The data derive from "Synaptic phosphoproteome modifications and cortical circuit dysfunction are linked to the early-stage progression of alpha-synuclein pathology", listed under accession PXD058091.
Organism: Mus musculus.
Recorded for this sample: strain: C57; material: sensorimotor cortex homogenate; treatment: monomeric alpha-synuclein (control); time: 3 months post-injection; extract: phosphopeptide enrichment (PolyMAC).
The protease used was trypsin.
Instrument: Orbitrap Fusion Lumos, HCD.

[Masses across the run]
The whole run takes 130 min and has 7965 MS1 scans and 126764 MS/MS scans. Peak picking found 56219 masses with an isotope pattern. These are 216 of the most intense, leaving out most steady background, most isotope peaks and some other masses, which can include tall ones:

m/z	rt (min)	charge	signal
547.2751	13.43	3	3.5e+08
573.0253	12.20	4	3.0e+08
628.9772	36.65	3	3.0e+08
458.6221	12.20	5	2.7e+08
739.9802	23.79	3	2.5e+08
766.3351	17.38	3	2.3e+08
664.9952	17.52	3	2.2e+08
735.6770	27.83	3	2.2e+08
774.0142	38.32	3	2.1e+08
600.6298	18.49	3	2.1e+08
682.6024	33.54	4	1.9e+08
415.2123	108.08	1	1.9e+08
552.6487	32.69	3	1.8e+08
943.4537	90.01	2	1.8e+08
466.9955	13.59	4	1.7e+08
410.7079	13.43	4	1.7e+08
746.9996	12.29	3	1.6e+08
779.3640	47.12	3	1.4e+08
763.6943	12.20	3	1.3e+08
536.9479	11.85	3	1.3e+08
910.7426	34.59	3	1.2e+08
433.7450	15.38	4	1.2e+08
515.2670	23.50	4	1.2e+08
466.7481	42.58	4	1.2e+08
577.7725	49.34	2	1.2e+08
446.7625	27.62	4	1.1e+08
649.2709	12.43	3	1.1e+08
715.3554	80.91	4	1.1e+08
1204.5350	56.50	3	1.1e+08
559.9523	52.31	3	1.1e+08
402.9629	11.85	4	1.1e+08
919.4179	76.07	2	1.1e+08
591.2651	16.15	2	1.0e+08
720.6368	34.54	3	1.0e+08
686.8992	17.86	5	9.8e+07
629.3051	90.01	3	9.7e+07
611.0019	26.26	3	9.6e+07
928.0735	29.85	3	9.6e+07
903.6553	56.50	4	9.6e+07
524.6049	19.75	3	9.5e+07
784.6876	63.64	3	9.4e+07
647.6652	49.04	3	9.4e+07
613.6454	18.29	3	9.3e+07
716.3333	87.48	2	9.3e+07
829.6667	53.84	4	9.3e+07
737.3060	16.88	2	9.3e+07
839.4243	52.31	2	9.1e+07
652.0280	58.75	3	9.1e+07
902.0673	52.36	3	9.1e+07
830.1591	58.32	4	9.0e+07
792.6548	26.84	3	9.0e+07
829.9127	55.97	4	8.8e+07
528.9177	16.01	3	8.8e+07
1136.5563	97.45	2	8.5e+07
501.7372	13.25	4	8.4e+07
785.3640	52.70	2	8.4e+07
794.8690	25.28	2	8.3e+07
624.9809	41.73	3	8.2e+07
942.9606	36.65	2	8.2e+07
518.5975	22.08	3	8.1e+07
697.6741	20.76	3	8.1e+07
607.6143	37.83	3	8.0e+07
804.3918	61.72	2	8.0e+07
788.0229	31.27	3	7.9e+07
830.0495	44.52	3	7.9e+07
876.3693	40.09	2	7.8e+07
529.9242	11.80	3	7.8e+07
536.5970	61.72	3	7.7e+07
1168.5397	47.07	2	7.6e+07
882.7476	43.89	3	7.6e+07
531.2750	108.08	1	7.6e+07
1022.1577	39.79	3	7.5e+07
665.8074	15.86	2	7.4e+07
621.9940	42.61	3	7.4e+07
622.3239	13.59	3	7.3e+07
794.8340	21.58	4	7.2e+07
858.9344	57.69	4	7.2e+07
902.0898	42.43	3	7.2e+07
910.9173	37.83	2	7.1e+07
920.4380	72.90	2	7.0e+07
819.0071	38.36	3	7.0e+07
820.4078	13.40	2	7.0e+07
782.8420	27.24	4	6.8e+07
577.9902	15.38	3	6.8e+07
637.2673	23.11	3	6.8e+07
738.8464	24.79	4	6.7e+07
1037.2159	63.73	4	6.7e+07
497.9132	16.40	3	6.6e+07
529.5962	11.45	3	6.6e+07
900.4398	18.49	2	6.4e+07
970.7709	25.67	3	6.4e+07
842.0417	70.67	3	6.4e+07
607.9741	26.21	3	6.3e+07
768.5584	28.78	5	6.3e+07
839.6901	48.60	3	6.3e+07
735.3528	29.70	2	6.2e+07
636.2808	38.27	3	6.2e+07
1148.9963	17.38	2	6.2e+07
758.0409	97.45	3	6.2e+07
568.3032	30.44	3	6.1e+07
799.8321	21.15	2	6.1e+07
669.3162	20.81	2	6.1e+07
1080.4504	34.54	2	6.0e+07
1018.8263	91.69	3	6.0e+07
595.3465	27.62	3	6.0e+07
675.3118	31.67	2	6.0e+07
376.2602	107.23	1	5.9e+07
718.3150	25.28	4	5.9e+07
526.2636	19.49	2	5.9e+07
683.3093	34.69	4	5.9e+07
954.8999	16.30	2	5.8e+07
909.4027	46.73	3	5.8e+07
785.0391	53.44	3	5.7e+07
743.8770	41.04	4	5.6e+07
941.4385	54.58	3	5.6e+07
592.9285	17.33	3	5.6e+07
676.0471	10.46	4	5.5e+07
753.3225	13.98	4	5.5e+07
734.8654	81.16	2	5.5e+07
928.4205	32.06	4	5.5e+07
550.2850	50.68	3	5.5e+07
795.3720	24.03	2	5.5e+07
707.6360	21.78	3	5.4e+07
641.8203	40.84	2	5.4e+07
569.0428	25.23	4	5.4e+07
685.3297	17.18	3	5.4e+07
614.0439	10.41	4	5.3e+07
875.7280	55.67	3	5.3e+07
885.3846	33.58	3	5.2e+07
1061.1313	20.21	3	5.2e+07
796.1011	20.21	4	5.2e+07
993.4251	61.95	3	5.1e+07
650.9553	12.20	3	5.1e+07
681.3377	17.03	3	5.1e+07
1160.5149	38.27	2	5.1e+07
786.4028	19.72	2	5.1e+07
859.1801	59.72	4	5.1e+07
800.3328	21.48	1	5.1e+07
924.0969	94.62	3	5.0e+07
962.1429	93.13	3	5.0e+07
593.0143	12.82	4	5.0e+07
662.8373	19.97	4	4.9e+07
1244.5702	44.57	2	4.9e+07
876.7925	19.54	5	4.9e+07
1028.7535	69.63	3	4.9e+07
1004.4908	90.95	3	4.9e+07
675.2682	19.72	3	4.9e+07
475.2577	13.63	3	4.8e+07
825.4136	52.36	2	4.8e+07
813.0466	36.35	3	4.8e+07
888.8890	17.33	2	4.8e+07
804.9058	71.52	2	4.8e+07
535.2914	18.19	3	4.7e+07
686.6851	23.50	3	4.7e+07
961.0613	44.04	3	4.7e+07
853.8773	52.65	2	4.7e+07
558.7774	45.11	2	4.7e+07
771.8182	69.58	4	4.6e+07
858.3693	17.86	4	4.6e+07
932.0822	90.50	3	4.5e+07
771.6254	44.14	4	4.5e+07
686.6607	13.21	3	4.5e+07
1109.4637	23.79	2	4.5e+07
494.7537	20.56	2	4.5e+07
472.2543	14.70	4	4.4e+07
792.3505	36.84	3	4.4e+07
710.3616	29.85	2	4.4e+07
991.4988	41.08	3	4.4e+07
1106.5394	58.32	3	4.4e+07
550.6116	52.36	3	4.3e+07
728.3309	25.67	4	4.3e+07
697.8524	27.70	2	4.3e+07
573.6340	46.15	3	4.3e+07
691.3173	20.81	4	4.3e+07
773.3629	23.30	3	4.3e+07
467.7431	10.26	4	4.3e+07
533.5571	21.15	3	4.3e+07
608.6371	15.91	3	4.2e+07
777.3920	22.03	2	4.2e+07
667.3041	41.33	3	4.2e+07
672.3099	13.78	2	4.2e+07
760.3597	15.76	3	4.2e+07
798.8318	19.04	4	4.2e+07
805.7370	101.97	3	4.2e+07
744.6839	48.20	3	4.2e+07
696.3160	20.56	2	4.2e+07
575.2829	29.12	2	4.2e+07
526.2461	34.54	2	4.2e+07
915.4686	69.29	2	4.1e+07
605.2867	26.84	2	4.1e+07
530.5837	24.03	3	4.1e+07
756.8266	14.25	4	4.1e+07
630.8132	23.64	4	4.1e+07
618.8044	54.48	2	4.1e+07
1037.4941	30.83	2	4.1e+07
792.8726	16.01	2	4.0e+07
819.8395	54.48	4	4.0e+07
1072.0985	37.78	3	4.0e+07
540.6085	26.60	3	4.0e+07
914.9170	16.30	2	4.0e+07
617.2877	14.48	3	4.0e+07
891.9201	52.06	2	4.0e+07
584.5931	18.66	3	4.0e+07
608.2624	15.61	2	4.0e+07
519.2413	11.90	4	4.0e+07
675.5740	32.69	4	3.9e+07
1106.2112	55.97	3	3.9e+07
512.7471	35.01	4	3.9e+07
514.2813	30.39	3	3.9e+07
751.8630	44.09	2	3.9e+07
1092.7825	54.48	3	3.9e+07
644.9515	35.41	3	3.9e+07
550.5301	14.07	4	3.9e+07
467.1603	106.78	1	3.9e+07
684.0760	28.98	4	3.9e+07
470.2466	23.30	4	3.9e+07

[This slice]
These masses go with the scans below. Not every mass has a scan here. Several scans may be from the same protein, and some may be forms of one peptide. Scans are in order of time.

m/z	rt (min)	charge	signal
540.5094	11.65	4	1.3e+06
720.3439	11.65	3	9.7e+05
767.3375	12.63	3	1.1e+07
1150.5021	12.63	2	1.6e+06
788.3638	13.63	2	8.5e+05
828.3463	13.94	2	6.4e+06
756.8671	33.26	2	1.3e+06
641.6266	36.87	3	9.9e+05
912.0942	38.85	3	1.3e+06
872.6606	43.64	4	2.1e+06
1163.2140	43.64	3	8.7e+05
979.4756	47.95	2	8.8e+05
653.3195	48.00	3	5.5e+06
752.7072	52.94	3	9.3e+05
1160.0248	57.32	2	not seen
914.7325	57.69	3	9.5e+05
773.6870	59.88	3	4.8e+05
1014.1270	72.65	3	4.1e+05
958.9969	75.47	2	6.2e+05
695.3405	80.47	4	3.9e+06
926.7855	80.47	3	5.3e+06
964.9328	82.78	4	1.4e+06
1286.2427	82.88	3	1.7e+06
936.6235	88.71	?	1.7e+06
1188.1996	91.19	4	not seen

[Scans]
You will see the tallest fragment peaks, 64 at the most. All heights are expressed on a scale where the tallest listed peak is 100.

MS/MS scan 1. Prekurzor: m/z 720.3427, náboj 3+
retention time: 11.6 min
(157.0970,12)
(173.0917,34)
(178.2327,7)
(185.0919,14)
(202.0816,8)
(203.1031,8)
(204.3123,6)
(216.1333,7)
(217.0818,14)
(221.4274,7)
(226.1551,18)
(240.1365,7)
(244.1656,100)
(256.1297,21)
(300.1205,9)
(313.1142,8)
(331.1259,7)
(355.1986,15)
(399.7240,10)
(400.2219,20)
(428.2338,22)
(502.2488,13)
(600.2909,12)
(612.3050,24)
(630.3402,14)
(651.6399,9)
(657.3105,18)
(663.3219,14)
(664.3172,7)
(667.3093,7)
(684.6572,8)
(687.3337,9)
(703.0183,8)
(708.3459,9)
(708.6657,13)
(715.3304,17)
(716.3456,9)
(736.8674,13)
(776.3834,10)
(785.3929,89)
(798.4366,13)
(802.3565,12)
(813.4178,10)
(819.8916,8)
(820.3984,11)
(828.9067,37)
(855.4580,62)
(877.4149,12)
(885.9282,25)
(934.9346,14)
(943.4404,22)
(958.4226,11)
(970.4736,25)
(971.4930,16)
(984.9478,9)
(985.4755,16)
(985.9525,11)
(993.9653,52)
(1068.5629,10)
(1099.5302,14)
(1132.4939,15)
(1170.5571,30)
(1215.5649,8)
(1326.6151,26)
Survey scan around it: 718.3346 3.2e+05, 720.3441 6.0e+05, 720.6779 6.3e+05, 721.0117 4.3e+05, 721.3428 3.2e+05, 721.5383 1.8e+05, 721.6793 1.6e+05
What each peak is:
- 244.1656: y2 +PK
- 502.2488: y4 +EE
- 630.3402: y5 +K
- 798.4366: y7 +PA
- 399.7240: y7^2+
- 855.4580: y8 +G
- 428.2338: y8^2+
- 970.4736: y9 +D
- 1099.5302: y10 +E
- 1170.5571: y11 +A
- 736.8674: y14^2+ +SSK
- 785.3929: y15^2+ +P
- 828.9067: y16^2+ +S
- 885.9282: y17^2+ +N
- 943.4404: y18^2+ +D
- 993.9653: y19^2+ +T
- 173.0917: b2 +AT
- 958.4226: b19^2+
- 226.1551: y2-H2O
- 355.1986: y3-H2O
- 776.3834: y15-H2O^2+
- 819.8916: y16-H2O^2+
- 820.3984: y16-NH3^2+
- 877.4149: y17-NH3^2+
- 934.9346: y18-NH3^2+
- 984.9478: y19-H2O^2+
- 256.1297: b3-H2O
- 157.0970: internal SP-CO
- 185.0919: internal SP
- 202.0816: internal NS
- 203.1031: internal TT
- 216.1333: internal SK
- 217.0818: internal TD
- 313.1142: internal TDN-H2O
- 331.1259: internal TDN
- 400.2219: internal PSSK
Plausible peptides:
- ATTDNSPSSKAEDGPAKEEPK (secure, 99%)

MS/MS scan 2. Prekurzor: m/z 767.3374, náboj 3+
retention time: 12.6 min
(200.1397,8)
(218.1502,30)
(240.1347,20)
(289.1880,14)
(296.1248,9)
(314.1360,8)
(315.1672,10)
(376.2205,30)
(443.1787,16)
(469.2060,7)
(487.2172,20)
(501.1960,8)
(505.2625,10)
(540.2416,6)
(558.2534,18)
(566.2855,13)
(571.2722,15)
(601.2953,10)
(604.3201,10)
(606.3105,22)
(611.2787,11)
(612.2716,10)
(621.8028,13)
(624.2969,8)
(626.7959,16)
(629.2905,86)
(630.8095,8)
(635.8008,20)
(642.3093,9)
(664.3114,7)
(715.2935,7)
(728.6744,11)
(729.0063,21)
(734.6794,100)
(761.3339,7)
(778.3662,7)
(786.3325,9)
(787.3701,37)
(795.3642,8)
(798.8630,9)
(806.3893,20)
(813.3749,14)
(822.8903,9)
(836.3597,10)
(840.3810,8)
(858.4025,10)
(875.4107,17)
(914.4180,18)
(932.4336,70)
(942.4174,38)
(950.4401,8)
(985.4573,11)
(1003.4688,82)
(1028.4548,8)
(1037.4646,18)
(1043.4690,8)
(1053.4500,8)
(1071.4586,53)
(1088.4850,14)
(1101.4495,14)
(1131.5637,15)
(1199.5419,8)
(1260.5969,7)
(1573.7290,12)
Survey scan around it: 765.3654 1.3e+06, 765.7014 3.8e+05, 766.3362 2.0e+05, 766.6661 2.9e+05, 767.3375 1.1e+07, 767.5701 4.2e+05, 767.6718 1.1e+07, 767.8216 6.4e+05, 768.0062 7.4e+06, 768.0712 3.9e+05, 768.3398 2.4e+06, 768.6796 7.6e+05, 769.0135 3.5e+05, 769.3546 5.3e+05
What each peak is:
- 218.1502: y2 +AK
- 289.1880: y3 +A
- 376.2205: y4 +S
- 505.2625: y5 +E
- 606.3105: y6 +T
- 806.3893: y8 +AE
- 1101.4495: y11 +AGS[Phospho]
- 836.3597: y16^2+
- 315.1672: b3 +KGE
- 487.2172: b5 +GD
- 558.2534: b6 +A
- 629.2905: b7 +A
- 813.3749: b9 +PS
- 942.4174: b10 +E
- 1071.4586: b11 +E
- 635.8008: b13^2+ +KA
- 664.3114: b14^2+ +G
- 200.1397: y2-H2O
- 875.4107: y9-H3PO4
- 932.4336: y10-H3PO4
- 1003.4688: y11-H3PO4
- 1131.5637: y12-H3PO4
- 566.2855: y12-H3PO4^2+
- 630.8095: y13-H3PO4^2+
- 1573.7290: y16-H3PO4
- 787.3701: y16-H3PO4^2+
- 822.8903: y17-H3PO4^2+
- 858.4025: y18-H3PO4^2+
- 1037.4646: y22-H3PO4^2+
- 469.2060: b5-H2O
- 540.2416: b6-H2O
- 611.2787: b7-H2O
- 795.3642: b9-H2O
- 1053.4500: b11-H2O
- 626.7959: b13-H2O^2+
- 798.8630: b17-H3PO4^2+
- 1028.4548: b22-H3PO4^2+
- 601.2953: a7
- 914.4180: a10
- 1043.4690: a11
- 734.6794: parent-H3PO4^3+
- 761.3339: parent-H2O^3+
- 240.1347: internal AAP
- 296.1248: internal PSE-H2O
- 314.1360: internal PSE
- 443.1787: internal PSEE
- 571.2722: internal PSEEK
- 642.3093: internal PSEEKA
Plausible peptides:
- KGEGDAAPSEEKAGS[Phospho]AETESAAK (secure, 99%)

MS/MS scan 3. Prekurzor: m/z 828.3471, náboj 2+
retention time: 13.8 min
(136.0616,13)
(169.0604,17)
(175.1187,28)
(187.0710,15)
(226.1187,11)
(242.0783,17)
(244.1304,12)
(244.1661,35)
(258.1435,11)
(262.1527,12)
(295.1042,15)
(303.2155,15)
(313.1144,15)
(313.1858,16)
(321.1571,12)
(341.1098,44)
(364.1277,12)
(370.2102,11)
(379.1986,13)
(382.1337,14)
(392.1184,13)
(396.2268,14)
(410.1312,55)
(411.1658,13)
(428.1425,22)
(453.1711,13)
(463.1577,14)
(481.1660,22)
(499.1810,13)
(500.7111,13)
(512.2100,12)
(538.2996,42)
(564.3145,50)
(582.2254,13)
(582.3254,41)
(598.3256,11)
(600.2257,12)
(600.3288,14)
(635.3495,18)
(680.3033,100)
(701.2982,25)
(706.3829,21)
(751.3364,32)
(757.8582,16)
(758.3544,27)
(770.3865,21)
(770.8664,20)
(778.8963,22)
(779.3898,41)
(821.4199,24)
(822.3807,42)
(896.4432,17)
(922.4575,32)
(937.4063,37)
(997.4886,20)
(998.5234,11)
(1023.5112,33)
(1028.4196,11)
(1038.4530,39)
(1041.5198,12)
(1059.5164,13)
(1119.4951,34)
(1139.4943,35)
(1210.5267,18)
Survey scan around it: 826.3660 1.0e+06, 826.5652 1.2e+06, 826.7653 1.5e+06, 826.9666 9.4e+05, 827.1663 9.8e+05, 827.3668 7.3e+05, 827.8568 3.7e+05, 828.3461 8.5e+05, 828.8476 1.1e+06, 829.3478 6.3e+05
What each peak is:
- 244.1661: y2 +PK
- 411.1658: y3 +S[Phospho]
- 512.2100: y4 +T
- 680.3033: y6 +PA
- 751.3364: y7 +A
- 822.3807: y8 +A
- 937.4063: y9 +D
- 1038.4530: y10 +T
- 1139.4943: y11 +T
- 1210.5267: y12 +A
- 187.0710: b2 +EG
- 313.1858: y3-H3PO4
- 582.3254: y6-H3PO4
- 1041.5198: y11-H3PO4
- 169.0604: b2-H2O
- 341.1098: b4-H2O
- 428.1425: b5-H2O
- 499.1810: b6-H2O
- 600.2257: b7-H2O
Plausible peptides:
- EGDGSATTDAAPATS[Phospho]PK (secure, 99%)

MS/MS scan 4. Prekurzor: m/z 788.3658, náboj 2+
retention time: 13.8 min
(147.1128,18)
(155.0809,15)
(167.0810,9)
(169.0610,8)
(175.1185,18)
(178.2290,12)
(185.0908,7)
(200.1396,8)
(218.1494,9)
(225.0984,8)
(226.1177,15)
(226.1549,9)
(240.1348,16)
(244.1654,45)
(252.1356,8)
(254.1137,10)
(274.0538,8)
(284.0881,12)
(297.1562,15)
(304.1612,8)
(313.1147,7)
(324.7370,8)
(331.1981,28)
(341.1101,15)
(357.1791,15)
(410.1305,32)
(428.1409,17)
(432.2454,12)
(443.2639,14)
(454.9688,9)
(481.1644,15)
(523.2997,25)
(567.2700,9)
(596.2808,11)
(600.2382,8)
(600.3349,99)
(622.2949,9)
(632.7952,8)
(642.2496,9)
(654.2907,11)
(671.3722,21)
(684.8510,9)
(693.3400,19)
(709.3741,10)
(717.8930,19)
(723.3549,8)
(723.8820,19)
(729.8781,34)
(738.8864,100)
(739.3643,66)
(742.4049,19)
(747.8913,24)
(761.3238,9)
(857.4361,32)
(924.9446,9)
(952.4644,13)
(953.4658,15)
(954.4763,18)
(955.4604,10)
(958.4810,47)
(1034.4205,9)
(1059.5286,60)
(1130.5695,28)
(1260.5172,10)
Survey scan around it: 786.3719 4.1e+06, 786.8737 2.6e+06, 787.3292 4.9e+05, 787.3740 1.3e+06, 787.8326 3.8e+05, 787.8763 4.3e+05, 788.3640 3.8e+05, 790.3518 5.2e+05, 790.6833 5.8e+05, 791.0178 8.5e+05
Compared with scan 3, this peptide measures about 79.96 Da lighter. Recurring here: scan 3's y2. Moved by the same mass: scan 3's y3 to 331.1981, y4 to 432.2454, y6 to 600.3349, y7 to 671.3722, y8 to 742.4049.
What each peak is:
- 147.1128: y1 +K
- 244.1654: y2 +P
- 331.1981: y3 +S
- 432.2454: y4 +T
- 600.3349: y6 +PA
- 671.3722: y7 +A
- 742.4049: y8 +A
- 857.4361: y9 +D
- 958.4810: y10 +T
- 1059.5286: y11 +T
- 1130.5695: y12 +A
- 226.1549: y2-H2O
- 169.0610: b2-H2O
- 284.0881: b3-H2O
- 341.1101: b4-H2O
- 428.1409: b5-H2O
- 240.1348: internal AAP
- 357.1791: internal PATS
Plausible peptides:
- EGDGSATTDAAPATSPK (secure, 99%)

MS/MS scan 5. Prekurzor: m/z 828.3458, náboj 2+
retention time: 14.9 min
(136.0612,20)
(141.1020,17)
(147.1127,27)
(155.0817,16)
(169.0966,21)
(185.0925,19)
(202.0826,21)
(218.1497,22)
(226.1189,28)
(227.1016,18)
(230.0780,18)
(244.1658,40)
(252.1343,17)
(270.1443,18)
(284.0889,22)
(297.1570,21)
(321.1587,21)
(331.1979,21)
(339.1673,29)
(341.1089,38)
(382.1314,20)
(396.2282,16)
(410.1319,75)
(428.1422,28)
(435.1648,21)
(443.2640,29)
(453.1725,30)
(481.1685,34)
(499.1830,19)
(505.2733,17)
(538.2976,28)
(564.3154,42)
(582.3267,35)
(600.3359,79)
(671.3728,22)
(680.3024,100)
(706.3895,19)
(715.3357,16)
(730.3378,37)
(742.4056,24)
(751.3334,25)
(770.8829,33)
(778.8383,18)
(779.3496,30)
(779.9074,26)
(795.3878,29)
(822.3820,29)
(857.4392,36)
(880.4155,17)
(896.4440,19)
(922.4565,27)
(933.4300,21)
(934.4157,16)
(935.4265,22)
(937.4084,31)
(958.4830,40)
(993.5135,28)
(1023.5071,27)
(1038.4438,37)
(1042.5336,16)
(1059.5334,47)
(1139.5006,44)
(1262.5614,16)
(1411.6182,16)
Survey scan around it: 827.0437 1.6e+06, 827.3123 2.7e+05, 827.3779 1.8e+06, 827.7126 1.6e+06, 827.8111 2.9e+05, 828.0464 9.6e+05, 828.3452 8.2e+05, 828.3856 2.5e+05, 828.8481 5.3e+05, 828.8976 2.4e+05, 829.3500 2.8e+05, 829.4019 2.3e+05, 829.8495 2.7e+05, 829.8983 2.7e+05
Compared with scan 4, the neutral mass is about 79.96 Da heavier. The peaks in common include scan 4's y2, y3, y6, y7, y8, y9, y10 and y11.
What each peak is:
- 147.1127: y1 +K
- 244.1658: y2 +P
- 331.1979: y3 +S
- 600.3359: y6 +PAT
- 671.3728: y7 +A
- 742.4056: y8 +A
- 857.4392: y9 +D
- 958.4830: y10 +T
- 1059.5334: y11 +T
- 582.3267: y6-H2O
- 284.0889: b3-H2O
- 341.1089: b4-H2O
- 428.1422: b5-H3PO4
- 499.1830: b6-H3PO4
- 779.3496: parent-H3PO4^2+
- 230.0780: internal GDG
- 252.1343: internal PAT-H2O
- 270.1443: internal PAT
Plausible peptides:
- EGDGS[Phospho]ATTDAAPATSPK (secure, 98%)

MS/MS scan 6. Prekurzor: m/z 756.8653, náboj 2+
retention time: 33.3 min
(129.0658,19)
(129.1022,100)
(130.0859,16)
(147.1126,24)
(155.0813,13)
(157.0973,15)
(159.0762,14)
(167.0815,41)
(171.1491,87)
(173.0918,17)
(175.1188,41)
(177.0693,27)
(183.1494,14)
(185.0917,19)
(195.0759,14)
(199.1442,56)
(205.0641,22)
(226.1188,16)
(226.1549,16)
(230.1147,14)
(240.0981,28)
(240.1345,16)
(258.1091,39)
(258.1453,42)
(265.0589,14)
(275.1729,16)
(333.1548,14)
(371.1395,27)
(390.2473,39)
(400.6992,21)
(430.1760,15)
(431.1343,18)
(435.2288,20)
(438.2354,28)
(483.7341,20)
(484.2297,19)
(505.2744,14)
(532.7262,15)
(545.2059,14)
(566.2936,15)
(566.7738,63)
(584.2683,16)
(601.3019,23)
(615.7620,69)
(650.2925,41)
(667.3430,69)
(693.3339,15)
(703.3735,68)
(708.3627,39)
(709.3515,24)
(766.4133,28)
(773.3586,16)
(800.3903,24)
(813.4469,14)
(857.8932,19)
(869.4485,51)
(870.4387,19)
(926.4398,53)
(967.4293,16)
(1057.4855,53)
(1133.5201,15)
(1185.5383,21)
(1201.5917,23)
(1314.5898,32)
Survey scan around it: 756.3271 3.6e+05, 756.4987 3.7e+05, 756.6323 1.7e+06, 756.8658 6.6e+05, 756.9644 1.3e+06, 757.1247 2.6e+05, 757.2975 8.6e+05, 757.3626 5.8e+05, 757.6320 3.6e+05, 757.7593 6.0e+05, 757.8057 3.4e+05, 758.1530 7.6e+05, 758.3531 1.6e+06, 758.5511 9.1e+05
What each peak is:
- 147.1126: y1 +K
- 275.1729: y2 +Q
- 438.2354: y3 +Y
- 566.2936: y4 +Q
- 667.3430: y5 +T
- 766.4133: y6 +V
- 926.4398: y7 +C[Carbamidomethyl]
- 1057.4855: y8 +M
- 1185.5383: y9 +Q
- 1314.5898: y10 +E
- 199.1442: b2 +VV
- 129.1022: y1-H2O
- 130.0859: y1-NH3
- 258.1453: y2-NH3
- 584.2683: y9-H2O^2+
- 171.1491: a2
Plausible peptides:
- VVEQMC[Carbamidomethyl]VTQYQK (secure, 99%)

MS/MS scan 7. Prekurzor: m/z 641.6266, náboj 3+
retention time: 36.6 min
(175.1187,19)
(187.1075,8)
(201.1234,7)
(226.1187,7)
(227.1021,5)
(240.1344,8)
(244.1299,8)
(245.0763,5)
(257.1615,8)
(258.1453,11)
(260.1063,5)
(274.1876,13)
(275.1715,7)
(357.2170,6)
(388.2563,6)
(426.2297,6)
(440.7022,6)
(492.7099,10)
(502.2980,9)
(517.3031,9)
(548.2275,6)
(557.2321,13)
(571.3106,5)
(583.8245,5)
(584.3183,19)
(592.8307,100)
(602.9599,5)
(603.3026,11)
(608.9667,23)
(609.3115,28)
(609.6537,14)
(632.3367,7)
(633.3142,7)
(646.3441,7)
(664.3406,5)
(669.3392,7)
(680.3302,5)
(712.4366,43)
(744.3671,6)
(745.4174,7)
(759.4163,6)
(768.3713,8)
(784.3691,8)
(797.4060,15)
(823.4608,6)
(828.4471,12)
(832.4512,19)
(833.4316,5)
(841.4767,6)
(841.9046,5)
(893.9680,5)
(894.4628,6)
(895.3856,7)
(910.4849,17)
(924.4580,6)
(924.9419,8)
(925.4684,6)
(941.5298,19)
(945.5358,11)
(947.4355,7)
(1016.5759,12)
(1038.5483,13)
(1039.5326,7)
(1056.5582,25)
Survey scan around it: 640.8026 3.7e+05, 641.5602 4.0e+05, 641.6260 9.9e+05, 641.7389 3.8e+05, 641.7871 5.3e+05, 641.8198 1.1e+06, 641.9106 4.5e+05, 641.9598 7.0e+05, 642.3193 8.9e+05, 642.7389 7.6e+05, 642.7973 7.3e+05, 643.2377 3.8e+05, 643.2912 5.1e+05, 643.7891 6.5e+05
What each peak is: none made
Plausible peptides: unidentified

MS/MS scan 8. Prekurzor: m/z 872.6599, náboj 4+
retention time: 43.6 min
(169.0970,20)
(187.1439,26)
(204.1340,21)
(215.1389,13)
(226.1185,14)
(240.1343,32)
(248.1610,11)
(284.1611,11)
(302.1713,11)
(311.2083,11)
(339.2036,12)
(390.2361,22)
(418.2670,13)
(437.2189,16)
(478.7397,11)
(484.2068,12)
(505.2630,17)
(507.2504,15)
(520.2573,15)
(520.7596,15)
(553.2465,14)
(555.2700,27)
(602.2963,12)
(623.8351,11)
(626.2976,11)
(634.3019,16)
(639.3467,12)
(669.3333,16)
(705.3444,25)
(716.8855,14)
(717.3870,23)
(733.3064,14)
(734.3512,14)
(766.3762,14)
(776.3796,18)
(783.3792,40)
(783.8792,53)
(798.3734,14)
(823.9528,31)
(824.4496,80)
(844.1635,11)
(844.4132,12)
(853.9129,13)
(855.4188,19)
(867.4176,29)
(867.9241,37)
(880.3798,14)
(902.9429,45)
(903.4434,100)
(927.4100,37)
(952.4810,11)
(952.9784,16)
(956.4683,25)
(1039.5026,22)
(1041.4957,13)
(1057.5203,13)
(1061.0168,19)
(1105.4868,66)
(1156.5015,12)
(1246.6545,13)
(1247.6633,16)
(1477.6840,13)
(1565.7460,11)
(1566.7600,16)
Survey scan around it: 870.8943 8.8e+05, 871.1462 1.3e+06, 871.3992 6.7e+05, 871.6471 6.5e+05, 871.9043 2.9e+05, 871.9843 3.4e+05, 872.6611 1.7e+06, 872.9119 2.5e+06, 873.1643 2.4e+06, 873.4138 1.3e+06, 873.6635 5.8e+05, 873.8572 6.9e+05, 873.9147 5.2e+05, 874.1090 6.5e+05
What each peak is:
- 248.1610: y2 +TK
- 390.2361: y4 +AA
- 505.2630: y5 +D
- 634.3019: y6 +E
- 705.3444: y7 +A
- 776.3796: y8 +A
- 437.2189: y9^2+ +P
- 798.3734: b8
- 927.4100: b9 +E
- 1565.7460: b15
- 783.3792: b15^2+
- 867.4176: b17^2+ +PA
- 902.9429: b18^2+ +A
- 602.2963: b18^3+
- 952.4810: b19^2+ +V
- 302.1713: y3-NH3
- 855.4188: y9-H2O
- 956.4683: y10-H3PO4
- 478.7397: y10-H3PO4^2+
- 1057.5203: y11-H3PO4
- 226.1185: internal GPA
- 240.1343: internal PAA
- 339.2036: internal VPAA
- 484.2068: internal PAAED
- 639.3467: internal PKQADV
- 783.8792: b15^2+ iso1
- 867.9241: b17^2+ iso1
- 952.9784: b19^2+ iso1
- 1566.7600: b15 iso1
Plausible peptides:
- AEDGPAKEEPKQADVPAAVTDAAATT[Phospho]PAAEDAATK (probable, 90%)

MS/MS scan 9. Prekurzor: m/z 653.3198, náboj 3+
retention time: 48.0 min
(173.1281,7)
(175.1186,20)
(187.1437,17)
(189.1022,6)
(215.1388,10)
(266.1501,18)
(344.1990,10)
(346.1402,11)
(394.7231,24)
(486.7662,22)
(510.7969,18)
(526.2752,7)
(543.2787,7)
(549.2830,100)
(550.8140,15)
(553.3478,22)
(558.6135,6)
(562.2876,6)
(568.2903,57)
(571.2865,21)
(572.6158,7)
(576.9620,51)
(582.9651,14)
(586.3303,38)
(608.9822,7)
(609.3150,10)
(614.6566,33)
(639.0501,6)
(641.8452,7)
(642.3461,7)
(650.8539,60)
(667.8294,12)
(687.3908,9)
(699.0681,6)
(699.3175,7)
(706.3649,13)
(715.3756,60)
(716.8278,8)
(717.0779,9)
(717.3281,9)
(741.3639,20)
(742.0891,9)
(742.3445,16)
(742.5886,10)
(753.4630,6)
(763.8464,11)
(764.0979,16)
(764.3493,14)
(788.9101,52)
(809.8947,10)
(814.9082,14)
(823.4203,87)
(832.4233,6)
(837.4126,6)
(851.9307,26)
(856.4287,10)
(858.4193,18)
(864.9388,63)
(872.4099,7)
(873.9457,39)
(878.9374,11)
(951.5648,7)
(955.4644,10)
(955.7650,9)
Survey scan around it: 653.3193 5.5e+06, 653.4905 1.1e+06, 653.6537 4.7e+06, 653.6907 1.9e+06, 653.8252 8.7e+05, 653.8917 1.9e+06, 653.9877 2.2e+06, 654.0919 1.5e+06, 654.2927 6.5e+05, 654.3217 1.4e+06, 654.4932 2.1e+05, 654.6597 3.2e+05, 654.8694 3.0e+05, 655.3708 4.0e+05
What each peak is:
- 175.1186: y1 +R
- 266.1501: y4^2+ +INE
- 687.3908: y5 +R
- 344.1990: y5^2+
- 486.7662: y8^2+ +GLD
- 550.8140: y9^2+ +K
- 586.3303: y10^2+ +A
- 650.8539: y11^2+ +E
- 715.3756: y12^2+ +E
- 788.9101: y13^2+ +F
- 526.2752: y13^3+
- 872.4099: y14^2+ +S[Phospho]
- 215.1388: b2 +IT
- 641.8452: y11-H2O^2+
- 642.3461: y11-NH3^2+
- 706.3649: y12-H2O^2+
- 823.4203: y14-H3PO4^2+
- 873.9457: y15-H3PO4^2+
- 187.1437: a2
Plausible peptides:
- ITS[Phospho]FEEAKGLDRINER (secure, 99%)

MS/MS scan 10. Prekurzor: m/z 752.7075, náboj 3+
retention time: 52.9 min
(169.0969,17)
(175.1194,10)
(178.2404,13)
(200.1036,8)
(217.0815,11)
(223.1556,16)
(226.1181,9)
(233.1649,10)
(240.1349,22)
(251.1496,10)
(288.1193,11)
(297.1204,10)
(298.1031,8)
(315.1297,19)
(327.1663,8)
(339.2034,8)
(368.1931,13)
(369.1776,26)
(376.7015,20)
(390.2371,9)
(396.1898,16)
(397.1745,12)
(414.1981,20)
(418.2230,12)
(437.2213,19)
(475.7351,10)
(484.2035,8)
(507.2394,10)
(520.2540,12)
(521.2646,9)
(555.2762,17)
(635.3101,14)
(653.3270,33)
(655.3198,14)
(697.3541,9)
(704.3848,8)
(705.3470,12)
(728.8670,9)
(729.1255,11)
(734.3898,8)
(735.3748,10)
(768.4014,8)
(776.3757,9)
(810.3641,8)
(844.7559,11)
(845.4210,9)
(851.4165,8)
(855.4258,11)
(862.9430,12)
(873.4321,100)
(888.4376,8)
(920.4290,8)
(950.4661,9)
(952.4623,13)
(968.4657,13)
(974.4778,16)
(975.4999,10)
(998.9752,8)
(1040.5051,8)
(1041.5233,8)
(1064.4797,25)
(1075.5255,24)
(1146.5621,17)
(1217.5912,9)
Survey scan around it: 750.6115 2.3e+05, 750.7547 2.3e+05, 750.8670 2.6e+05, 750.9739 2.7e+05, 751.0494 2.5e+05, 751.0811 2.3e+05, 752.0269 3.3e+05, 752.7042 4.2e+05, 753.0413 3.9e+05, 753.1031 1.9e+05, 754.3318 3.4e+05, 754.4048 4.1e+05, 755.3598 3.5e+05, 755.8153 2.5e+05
Compared with scan 8, the neutral mass is about 1231.51 Da lighter. Recurring here: that scan's y4, y7, y8 and y9^2+.
What each peak is:
- 390.2371: y4
- 705.3470: y7 +AED
- 776.3757: y8 +A
- 873.4321: y9 +P
- 437.2213: y9^2+
- 974.4778: y10 +T
- 1075.5255: y11 +T
- 1146.5621: y12 +A
- 1217.5912: y13 +A
- 200.1036: b2 +QA
- 315.1297: b3 +D
- 414.1981: b4 +V
- 653.3270: b7 +PAA
- 968.4657: b10 +VTD
- 855.4258: y9-H2O
- 297.1204: b3-H2O
- 298.1031: b3-NH3
- 396.1898: b4-H2O
- 397.1745: b4-NH3
- 635.3101: b7-H2O
- 734.3898: b8-H2O
- 735.3748: b8-NH3
- 950.4661: b10-H2O
- 169.0969: internal PA
- 217.0815: internal TD
- 240.1349: internal PAA
- 288.1193: internal TDA
- 339.2034: internal VPAA
- 369.1776: internal PAAE
- 484.2035: internal PAAED
- 555.2762: internal PAAVTD
Plausible peptides:
- QADVPAAVTDAAATTPAAEDAATK (secure, 99%)

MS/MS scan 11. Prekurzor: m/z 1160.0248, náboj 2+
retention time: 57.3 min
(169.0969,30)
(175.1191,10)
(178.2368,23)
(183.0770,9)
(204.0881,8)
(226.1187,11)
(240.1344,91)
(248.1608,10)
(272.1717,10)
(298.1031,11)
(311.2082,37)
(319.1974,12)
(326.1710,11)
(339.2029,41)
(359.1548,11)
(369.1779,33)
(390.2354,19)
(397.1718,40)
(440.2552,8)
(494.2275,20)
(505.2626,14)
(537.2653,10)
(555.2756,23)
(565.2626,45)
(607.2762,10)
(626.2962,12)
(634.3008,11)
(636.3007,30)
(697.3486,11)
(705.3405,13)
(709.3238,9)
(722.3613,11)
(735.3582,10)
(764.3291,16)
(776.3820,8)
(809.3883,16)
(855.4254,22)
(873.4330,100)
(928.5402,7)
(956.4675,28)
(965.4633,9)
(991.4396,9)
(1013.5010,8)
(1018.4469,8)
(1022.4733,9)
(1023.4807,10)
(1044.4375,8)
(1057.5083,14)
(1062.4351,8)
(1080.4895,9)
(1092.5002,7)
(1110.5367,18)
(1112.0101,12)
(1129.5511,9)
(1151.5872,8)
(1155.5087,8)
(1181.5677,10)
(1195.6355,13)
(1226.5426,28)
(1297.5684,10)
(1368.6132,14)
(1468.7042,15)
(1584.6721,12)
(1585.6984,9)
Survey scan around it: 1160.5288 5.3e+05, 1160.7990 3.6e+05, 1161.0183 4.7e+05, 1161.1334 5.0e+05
Against scan 10, the neutral mass is about 62.93 Da heavier. Recurring here: that scan's y4, y7, y8 and y9.
What each peak is:
- 248.1608: y2 +TK
- 319.1974: y3 +A
- 390.2354: y4 +A
- 505.2626: y5 +D
- 634.3008: y6 +E
- 705.3405: y7 +A
- 776.3820: y8 +A
- 873.4330: y9 +P
- 1155.5087: y11 +TT[Phospho]
- 1226.5426: y12 +A
- 1297.5684: y13 +A
- 1368.6132: y14 +A
- 1584.6721: y16 +TD
- 183.0770: b2 +[Gln->pyro-Glu]-QA
- 298.1031: b3 +D
- 397.1718: b4 +V
- 494.2275: b5 +P
- 565.2626: b6 +A
- 636.3007: b7 +A
- 735.3582: b8 +V
- 1022.4733: b11 +TDA
- 855.4254: y9-H2O
- 956.4675: y10-H3PO4
- 1057.5083: y11-H3PO4
- 369.1779: a4
- 537.2653: a6
- 169.0969: internal PA
- 240.1344: internal PAA
- 339.2029: internal VPAA
- 359.1548: internal TDAA
- 555.2756: internal PAAVTD
- 1023.4807: b11 iso1
Plausible peptides:
- [Gln->pyro-Glu]-QADVPAAVTDAAATT[Phospho]PAAEDAATK (probable, 95%)

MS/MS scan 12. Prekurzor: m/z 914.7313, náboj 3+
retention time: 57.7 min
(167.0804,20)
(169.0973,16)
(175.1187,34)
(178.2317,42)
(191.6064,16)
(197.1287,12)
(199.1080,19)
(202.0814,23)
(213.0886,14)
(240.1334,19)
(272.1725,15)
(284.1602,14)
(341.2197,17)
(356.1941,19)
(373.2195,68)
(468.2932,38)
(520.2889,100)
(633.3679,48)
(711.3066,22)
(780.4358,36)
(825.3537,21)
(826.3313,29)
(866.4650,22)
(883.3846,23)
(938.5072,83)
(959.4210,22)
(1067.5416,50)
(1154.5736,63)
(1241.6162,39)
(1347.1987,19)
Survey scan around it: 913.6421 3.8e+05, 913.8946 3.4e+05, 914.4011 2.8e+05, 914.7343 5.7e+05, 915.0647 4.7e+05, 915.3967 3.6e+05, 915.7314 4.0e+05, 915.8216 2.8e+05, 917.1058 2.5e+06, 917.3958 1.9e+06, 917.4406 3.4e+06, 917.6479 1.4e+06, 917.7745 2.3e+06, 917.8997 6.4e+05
What each peak is:
- 175.1187: y1 +R
- 373.2195: y3 +PT
- 520.2889: y4 +F
- 633.3679: y5 +I
- 780.4358: y6 +F
- 938.5072: y8 +GT
- 1067.5416: y9 +E
- 1154.5736: y10 +S
- 1241.6162: y11 +S
- 356.1941: y3-NH3
- 199.1080: internal PT
- 202.0814: internal NS
Plausible peptides:
- QGSRES[Phospho]TDGSTNSNSSEGTFIFPTR (outside chance, 20%)
- QGSRESTDGS[Phospho]TNSNSSEGTFIFPTR (outside chance, 20%)
- QGS[Phospho]RESTDGSTNSNSSEGTFIFPTR (outside chance, 20%)
- QGSRESTDGSTNS[Phospho]NSSEGTFIFPTR (outside chance, 10%)

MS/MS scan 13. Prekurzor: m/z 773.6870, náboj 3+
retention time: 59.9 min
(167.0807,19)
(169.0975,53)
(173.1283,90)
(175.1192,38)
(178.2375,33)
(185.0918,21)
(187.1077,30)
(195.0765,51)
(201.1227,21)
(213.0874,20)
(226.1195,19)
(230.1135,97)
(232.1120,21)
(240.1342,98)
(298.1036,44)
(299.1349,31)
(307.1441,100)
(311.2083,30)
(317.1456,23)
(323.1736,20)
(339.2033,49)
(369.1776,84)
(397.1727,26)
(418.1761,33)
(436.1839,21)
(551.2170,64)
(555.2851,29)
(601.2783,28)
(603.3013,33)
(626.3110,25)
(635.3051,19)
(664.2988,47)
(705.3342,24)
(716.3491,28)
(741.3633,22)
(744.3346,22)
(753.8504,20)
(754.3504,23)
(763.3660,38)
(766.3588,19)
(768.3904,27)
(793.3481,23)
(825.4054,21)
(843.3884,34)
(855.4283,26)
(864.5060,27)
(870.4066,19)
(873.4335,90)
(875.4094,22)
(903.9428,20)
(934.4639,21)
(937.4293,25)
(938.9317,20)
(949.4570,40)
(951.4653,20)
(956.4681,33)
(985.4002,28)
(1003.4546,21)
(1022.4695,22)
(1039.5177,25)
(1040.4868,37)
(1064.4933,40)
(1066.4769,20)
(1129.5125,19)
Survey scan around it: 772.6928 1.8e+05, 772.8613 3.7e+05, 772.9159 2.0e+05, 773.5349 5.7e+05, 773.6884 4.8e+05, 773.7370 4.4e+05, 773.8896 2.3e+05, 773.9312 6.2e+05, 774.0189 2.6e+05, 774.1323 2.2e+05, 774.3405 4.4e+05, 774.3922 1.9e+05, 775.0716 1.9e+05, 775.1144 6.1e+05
Same neutral mass as scan 11, at another charge, but 3 min later. Recurring here: that scan's b3, b4, b11, y7 and y9.
What each peak is:
- 705.3342: y7
- 873.4335: y9 +PA
- 298.1036: b3 +[Gln->pyro-Glu]-QAD
- 397.1727: b4 +V
- 1022.4695: b11
- 187.1077: y4-NH3^2+
- 855.4283: y9-H2O
- 956.4681: y10-H3PO4
- 369.1776: a4
Plausible peptides:
- [Gln->pyro-Glu]-QADVPAAVTDAAATT[Phospho]PAAEDAATK (probable, 85%)
- [Gln->pyro-Glu]-QADVPAAVTDAAAT[Phospho]TPAAEDAATK (outside chance, 5%)

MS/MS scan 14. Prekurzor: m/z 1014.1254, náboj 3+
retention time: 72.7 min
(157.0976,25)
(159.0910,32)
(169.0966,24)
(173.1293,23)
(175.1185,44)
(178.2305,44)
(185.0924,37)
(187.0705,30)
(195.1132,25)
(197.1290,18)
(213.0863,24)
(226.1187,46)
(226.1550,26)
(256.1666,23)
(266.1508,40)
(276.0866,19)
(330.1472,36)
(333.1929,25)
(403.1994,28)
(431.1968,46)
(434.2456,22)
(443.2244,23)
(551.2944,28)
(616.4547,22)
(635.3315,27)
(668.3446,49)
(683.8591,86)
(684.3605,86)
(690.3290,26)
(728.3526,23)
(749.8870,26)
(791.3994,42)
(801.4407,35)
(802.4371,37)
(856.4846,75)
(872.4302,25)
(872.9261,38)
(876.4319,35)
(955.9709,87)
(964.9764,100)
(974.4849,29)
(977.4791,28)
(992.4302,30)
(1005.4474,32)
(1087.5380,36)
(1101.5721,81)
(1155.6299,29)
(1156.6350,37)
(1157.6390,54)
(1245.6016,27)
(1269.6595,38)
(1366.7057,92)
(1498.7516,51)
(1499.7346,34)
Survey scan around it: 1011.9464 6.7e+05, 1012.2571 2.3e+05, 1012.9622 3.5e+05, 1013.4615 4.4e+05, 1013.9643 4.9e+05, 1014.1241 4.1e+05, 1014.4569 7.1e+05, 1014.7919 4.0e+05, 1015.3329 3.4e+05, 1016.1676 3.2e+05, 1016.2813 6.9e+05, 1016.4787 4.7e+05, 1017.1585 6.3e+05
What each peak is:
- 333.1929: y2 +WK
- 434.2456: y3 +T
- 1101.5721: y9
- 551.2944: y9^2+
- 1269.6595: y11 +PA
- 635.3315: y11^2+
- 1366.7057: y12 +P
- 683.8591: y12^2+
- 330.1472: b3 +MPT
- 266.1508: internal APP
- 443.2244: internal NSQL
- 159.0910: imm(W)
- 684.3605: y12^2+ iso1
Plausible peptides:
- MPTFES[Phospho]EETKDVEAPPAPQNSQLTWK (uncertain, 45%)
- MPTFESEET[Phospho]KDVEAPPAPQNSQLTWK (outside chance, 10%)

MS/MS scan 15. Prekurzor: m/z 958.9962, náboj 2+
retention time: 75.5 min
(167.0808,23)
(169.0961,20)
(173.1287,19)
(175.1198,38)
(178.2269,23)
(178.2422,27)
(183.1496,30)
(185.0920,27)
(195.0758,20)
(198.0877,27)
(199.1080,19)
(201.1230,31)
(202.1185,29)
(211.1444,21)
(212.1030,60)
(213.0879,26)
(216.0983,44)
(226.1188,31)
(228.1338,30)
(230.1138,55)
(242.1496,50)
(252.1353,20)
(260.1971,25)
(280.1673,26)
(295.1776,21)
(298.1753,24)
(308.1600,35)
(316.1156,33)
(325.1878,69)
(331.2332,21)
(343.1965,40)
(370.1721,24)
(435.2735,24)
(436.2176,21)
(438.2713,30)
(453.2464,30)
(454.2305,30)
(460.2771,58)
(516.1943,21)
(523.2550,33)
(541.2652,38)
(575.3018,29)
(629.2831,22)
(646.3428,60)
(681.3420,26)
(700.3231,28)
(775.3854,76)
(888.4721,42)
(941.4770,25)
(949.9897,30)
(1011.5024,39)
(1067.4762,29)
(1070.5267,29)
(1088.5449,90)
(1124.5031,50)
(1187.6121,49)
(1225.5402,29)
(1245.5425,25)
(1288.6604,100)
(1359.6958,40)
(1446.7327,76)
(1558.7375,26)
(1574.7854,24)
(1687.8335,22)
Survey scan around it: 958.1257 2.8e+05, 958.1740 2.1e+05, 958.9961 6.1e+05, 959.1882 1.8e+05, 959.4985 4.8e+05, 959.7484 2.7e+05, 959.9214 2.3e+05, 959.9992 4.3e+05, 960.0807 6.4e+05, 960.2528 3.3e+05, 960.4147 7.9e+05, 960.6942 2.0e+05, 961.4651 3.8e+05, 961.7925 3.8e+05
What each peak is:
- 260.1971: y2 +IK
- 331.2332: y3 +A
- 460.2771: y4 +E
- 575.3018: y5 +D
- 646.3428: y6 +A
- 775.3854: y7 +E
- 888.4721: y8 +I
- 1088.5449: y10 +EA
- 1187.6121: y11 +V
- 1288.6604: y12 +T
- 1359.6958: y13 +A
- 1446.7327: y14 +S
- 1574.7854: y15 +Q
- 230.1138: b2 +QT
- 343.1965: b3 +L
- 1070.5267: y10-H2O
- 212.1030: b2-H2O
- 213.0879: b2-NH3
- 325.1878: b3-H2O
- 453.2464: b4-H2O
- 454.2305: b4-NH3
- 541.2652: b5-NH3
- 1011.5024: b10-H2O
- 202.1185: a2
- 949.9897: parent-H2O^2+
- 173.1287: internal TV-CO
- 198.0877: internal QS-H2O
- 201.1230: internal TV
- 216.0983: internal QS
- 242.1496: internal LQ
- 316.1156: internal EAD
Plausible peptides:
- QTLQSATVEAIEADEAIK (secure, 99%)

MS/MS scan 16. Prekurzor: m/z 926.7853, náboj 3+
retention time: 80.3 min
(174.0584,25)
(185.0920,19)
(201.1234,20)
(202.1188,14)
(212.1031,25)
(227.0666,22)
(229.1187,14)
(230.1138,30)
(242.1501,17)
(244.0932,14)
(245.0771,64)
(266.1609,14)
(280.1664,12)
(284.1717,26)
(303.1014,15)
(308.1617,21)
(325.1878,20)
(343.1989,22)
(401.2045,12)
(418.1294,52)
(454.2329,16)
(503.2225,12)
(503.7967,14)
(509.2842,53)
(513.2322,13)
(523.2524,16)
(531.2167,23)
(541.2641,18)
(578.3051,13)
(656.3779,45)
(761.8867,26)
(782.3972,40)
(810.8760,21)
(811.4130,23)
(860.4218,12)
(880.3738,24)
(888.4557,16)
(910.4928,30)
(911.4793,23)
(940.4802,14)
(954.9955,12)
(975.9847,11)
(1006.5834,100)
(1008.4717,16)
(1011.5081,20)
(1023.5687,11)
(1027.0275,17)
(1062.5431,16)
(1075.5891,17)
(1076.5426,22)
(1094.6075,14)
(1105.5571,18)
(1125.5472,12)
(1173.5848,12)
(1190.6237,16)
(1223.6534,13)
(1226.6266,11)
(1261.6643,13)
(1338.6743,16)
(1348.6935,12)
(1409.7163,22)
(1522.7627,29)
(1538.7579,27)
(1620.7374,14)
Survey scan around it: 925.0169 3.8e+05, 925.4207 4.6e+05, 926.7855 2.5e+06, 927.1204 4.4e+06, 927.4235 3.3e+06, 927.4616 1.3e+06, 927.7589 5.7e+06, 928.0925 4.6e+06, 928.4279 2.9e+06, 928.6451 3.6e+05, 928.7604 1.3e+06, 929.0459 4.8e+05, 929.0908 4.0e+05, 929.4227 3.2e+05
What each peak is:
- 284.1717: y2 +HK
- 509.2842: y4 +PQ
- 880.3738: y7 +GFS[Phospho]
- 1008.4717: y8 +K
- 230.1138: b2 +QT
- 343.1989: b3 +L
- 266.1609: y2-H2O
- 578.3051: y5-H3PO4
- 782.3972: y7-H3PO4
- 910.4928: y8-H3PO4
- 1023.5687: y9-H3PO4
- 1094.6075: y10-H3PO4
- 1223.6534: y11-H3PO4
- 1338.6743: y12-H3PO4
- 1409.7163: y13-H3PO4
- 1538.7579: y14-H3PO4
- 1105.5571: y21-H3PO4^2+
- 212.1031: b2-H2O
- 325.1878: b3-H2O
- 454.2329: b4-NH3
- 541.2641: b5-NH3
- 940.4802: b9-H2O
- 1011.5081: b10-H2O
- 202.1188: a2
- 401.2045: internal ATVE
Plausible peptides:
- QTLQSATVEAIEADEAIKGFS[Phospho]PQHK (secure, 99%)

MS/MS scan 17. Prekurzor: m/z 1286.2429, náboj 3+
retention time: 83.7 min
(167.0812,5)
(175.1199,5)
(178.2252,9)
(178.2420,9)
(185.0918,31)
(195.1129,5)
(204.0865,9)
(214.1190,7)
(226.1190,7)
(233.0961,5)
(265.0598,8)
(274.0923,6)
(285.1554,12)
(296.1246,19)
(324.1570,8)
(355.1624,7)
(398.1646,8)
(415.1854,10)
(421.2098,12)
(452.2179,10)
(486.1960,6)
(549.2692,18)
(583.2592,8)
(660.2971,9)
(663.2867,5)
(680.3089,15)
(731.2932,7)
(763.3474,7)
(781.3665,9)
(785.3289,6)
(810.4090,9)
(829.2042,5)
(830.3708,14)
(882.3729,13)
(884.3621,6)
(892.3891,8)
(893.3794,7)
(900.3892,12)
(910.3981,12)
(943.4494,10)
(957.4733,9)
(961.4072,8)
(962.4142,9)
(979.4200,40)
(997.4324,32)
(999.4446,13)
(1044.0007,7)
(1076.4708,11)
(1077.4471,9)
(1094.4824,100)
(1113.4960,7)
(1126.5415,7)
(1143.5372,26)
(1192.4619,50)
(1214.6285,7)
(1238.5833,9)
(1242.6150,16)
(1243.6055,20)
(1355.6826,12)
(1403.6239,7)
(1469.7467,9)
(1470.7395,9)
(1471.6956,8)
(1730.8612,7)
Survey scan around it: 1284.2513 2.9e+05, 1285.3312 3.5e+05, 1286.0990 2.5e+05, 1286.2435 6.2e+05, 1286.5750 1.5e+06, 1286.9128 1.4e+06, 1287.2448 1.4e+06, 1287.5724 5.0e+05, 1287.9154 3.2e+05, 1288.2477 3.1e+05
What each peak is:
- 1192.4619: y10
- 214.1190: b3 +VGG
- 285.1554: b4 +A
- 810.4090: b10
- 957.4733: b11 +F
- 1143.5372: b13 +GE
- 1242.6150: b14 +V
- 1355.6826: b15 +L
- 1469.7467: b16 +N
- 185.0918: y2-H3PO4
- 265.0598: y2-H2O
- 415.1854: y4-H3PO4
- 900.3892: y8-H3PO4
- 997.4324: y9-H3PO4
- 1094.4824: y10-H3PO4
- 195.1129: internal PP
- 226.1190: internal PAG
- 233.0961: internal TM
- 324.1570: internal EPP
- 355.1624: internal PEQ
- 398.1646: internal PAGGD
- 421.2098: internal EPPP
- 549.2692: internal PPPEQ
- 680.3089: internal PPPEQM
- 1470.7395: b16 iso1
Plausible peptides:
- VGGAKPAGGDFGEVLNSTANATSTMTTEPPPEQMTES[Phospho]P (probable, 85%)

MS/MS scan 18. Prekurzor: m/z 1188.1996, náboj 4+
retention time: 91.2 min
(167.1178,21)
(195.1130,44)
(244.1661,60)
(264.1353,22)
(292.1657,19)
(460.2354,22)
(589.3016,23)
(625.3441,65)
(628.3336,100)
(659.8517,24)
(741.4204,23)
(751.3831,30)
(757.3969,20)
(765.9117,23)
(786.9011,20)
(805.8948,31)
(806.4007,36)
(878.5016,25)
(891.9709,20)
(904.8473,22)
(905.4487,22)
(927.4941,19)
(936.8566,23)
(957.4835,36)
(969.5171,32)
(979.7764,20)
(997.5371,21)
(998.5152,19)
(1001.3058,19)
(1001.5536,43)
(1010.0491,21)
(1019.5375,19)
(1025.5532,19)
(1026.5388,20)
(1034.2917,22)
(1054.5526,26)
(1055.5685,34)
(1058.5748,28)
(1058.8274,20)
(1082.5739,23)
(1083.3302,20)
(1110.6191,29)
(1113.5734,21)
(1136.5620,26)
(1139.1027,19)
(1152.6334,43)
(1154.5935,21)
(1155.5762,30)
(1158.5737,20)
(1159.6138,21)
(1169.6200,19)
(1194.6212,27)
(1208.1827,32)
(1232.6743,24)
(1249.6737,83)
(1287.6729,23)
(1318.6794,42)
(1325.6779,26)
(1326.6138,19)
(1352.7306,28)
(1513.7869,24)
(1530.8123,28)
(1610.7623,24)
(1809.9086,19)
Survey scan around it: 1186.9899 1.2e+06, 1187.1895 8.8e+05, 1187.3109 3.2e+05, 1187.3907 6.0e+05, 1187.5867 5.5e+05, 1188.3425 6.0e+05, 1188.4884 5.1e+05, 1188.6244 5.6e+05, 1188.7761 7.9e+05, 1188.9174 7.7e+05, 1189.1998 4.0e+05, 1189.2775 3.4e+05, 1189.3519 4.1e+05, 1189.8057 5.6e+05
What each peak is: none made
Plausible peptides: unidentified

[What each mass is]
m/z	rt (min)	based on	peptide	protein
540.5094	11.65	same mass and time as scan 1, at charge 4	ATTDNSPSSKAEDGPAKEEPK	Gap43
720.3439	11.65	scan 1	ATTDNSPSSKAEDGPAKEEPK	Gap43
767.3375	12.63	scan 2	KGEGDAAPSEEKAGS[Phospho]AETESAAK	Gap43
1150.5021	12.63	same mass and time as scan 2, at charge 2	KGEGDAAPSEEKAGS[Phospho]AETESAAK	Gap43
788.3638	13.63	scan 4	EGDGSATTDAAPATSPK	Gap43
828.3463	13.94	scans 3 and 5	EGDGSATTDAAPATS[Phospho]PK	Gap43
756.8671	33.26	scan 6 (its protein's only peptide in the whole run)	VVEQMC[Carbamidomethyl]VTQYQK	Prnp (rests on one peptide)
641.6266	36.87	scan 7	unknown	-
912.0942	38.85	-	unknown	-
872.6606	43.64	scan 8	AEDGPAKEEPKQADVPAAVTDAAATT[Phospho]PAAEDAATK	Gap43
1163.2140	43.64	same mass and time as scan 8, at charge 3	AEDGPAKEEPKQADVPAAVTDAAATT[Phospho]PAAEDAATK	Gap43
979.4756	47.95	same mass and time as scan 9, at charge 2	ITS[Phospho]FEEAKGLDRINER	Ppp3ca
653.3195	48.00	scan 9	ITS[Phospho]FEEAKGLDRINER	Ppp3ca
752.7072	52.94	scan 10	QADVPAAVTDAAATTPAAEDAATK	Gap43
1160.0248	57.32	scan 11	[Gln->pyro-Glu]-QADVPAAVTDAAATT[Phospho]PAAEDAATK	Gap43
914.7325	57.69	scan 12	QGSRES[Phospho]TDGSTNSNSSEGTFIFPTR (only a guess)	Rims3, if the peptide is right
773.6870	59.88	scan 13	[Gln->pyro-Glu]-QADVPAAVTDAAATT[Phospho]PAAEDAATK (site uncertain)	Gap43
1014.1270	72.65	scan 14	MPTFES[Phospho]EETKDVEAPPAPQNSQLTWK (only a guess)	Strn3, if the peptide is right
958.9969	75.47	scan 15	QTLQSATVEAIEADEAIK	Ppp3ca
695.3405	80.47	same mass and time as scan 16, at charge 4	QTLQSATVEAIEADEAIKGFS[Phospho]PQHK	Ppp3ca
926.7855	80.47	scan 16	QTLQSATVEAIEADEAIKGFS[Phospho]PQHK	Ppp3ca
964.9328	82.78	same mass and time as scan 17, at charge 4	VGGAKPAGGDFGEVLNSTANATSTMTTEPPPEQMTES[Phospho]P	Tpd52 (or a close relative)
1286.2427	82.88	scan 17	VGGAKPAGGDFGEVLNSTANATSTMTTEPPPEQMTES[Phospho]P	Tpd52 (or a close relative)
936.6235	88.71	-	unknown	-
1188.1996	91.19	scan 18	unknown	-

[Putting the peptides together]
- Scans 1, 2, 3, 4, 5, 8, 10, 11 and 13: 5 peptides of Neuromodulin (Gap43, P06837). These scans cover residues 82-98 and 114-181 of its 227 residues.
- Scans 9, 15 and 16: 3 peptides of Protein phosphatase 3 catalytic subunit alpha (Ppp3ca, P63328). These scans cover residues 442-482 of its 521 residues.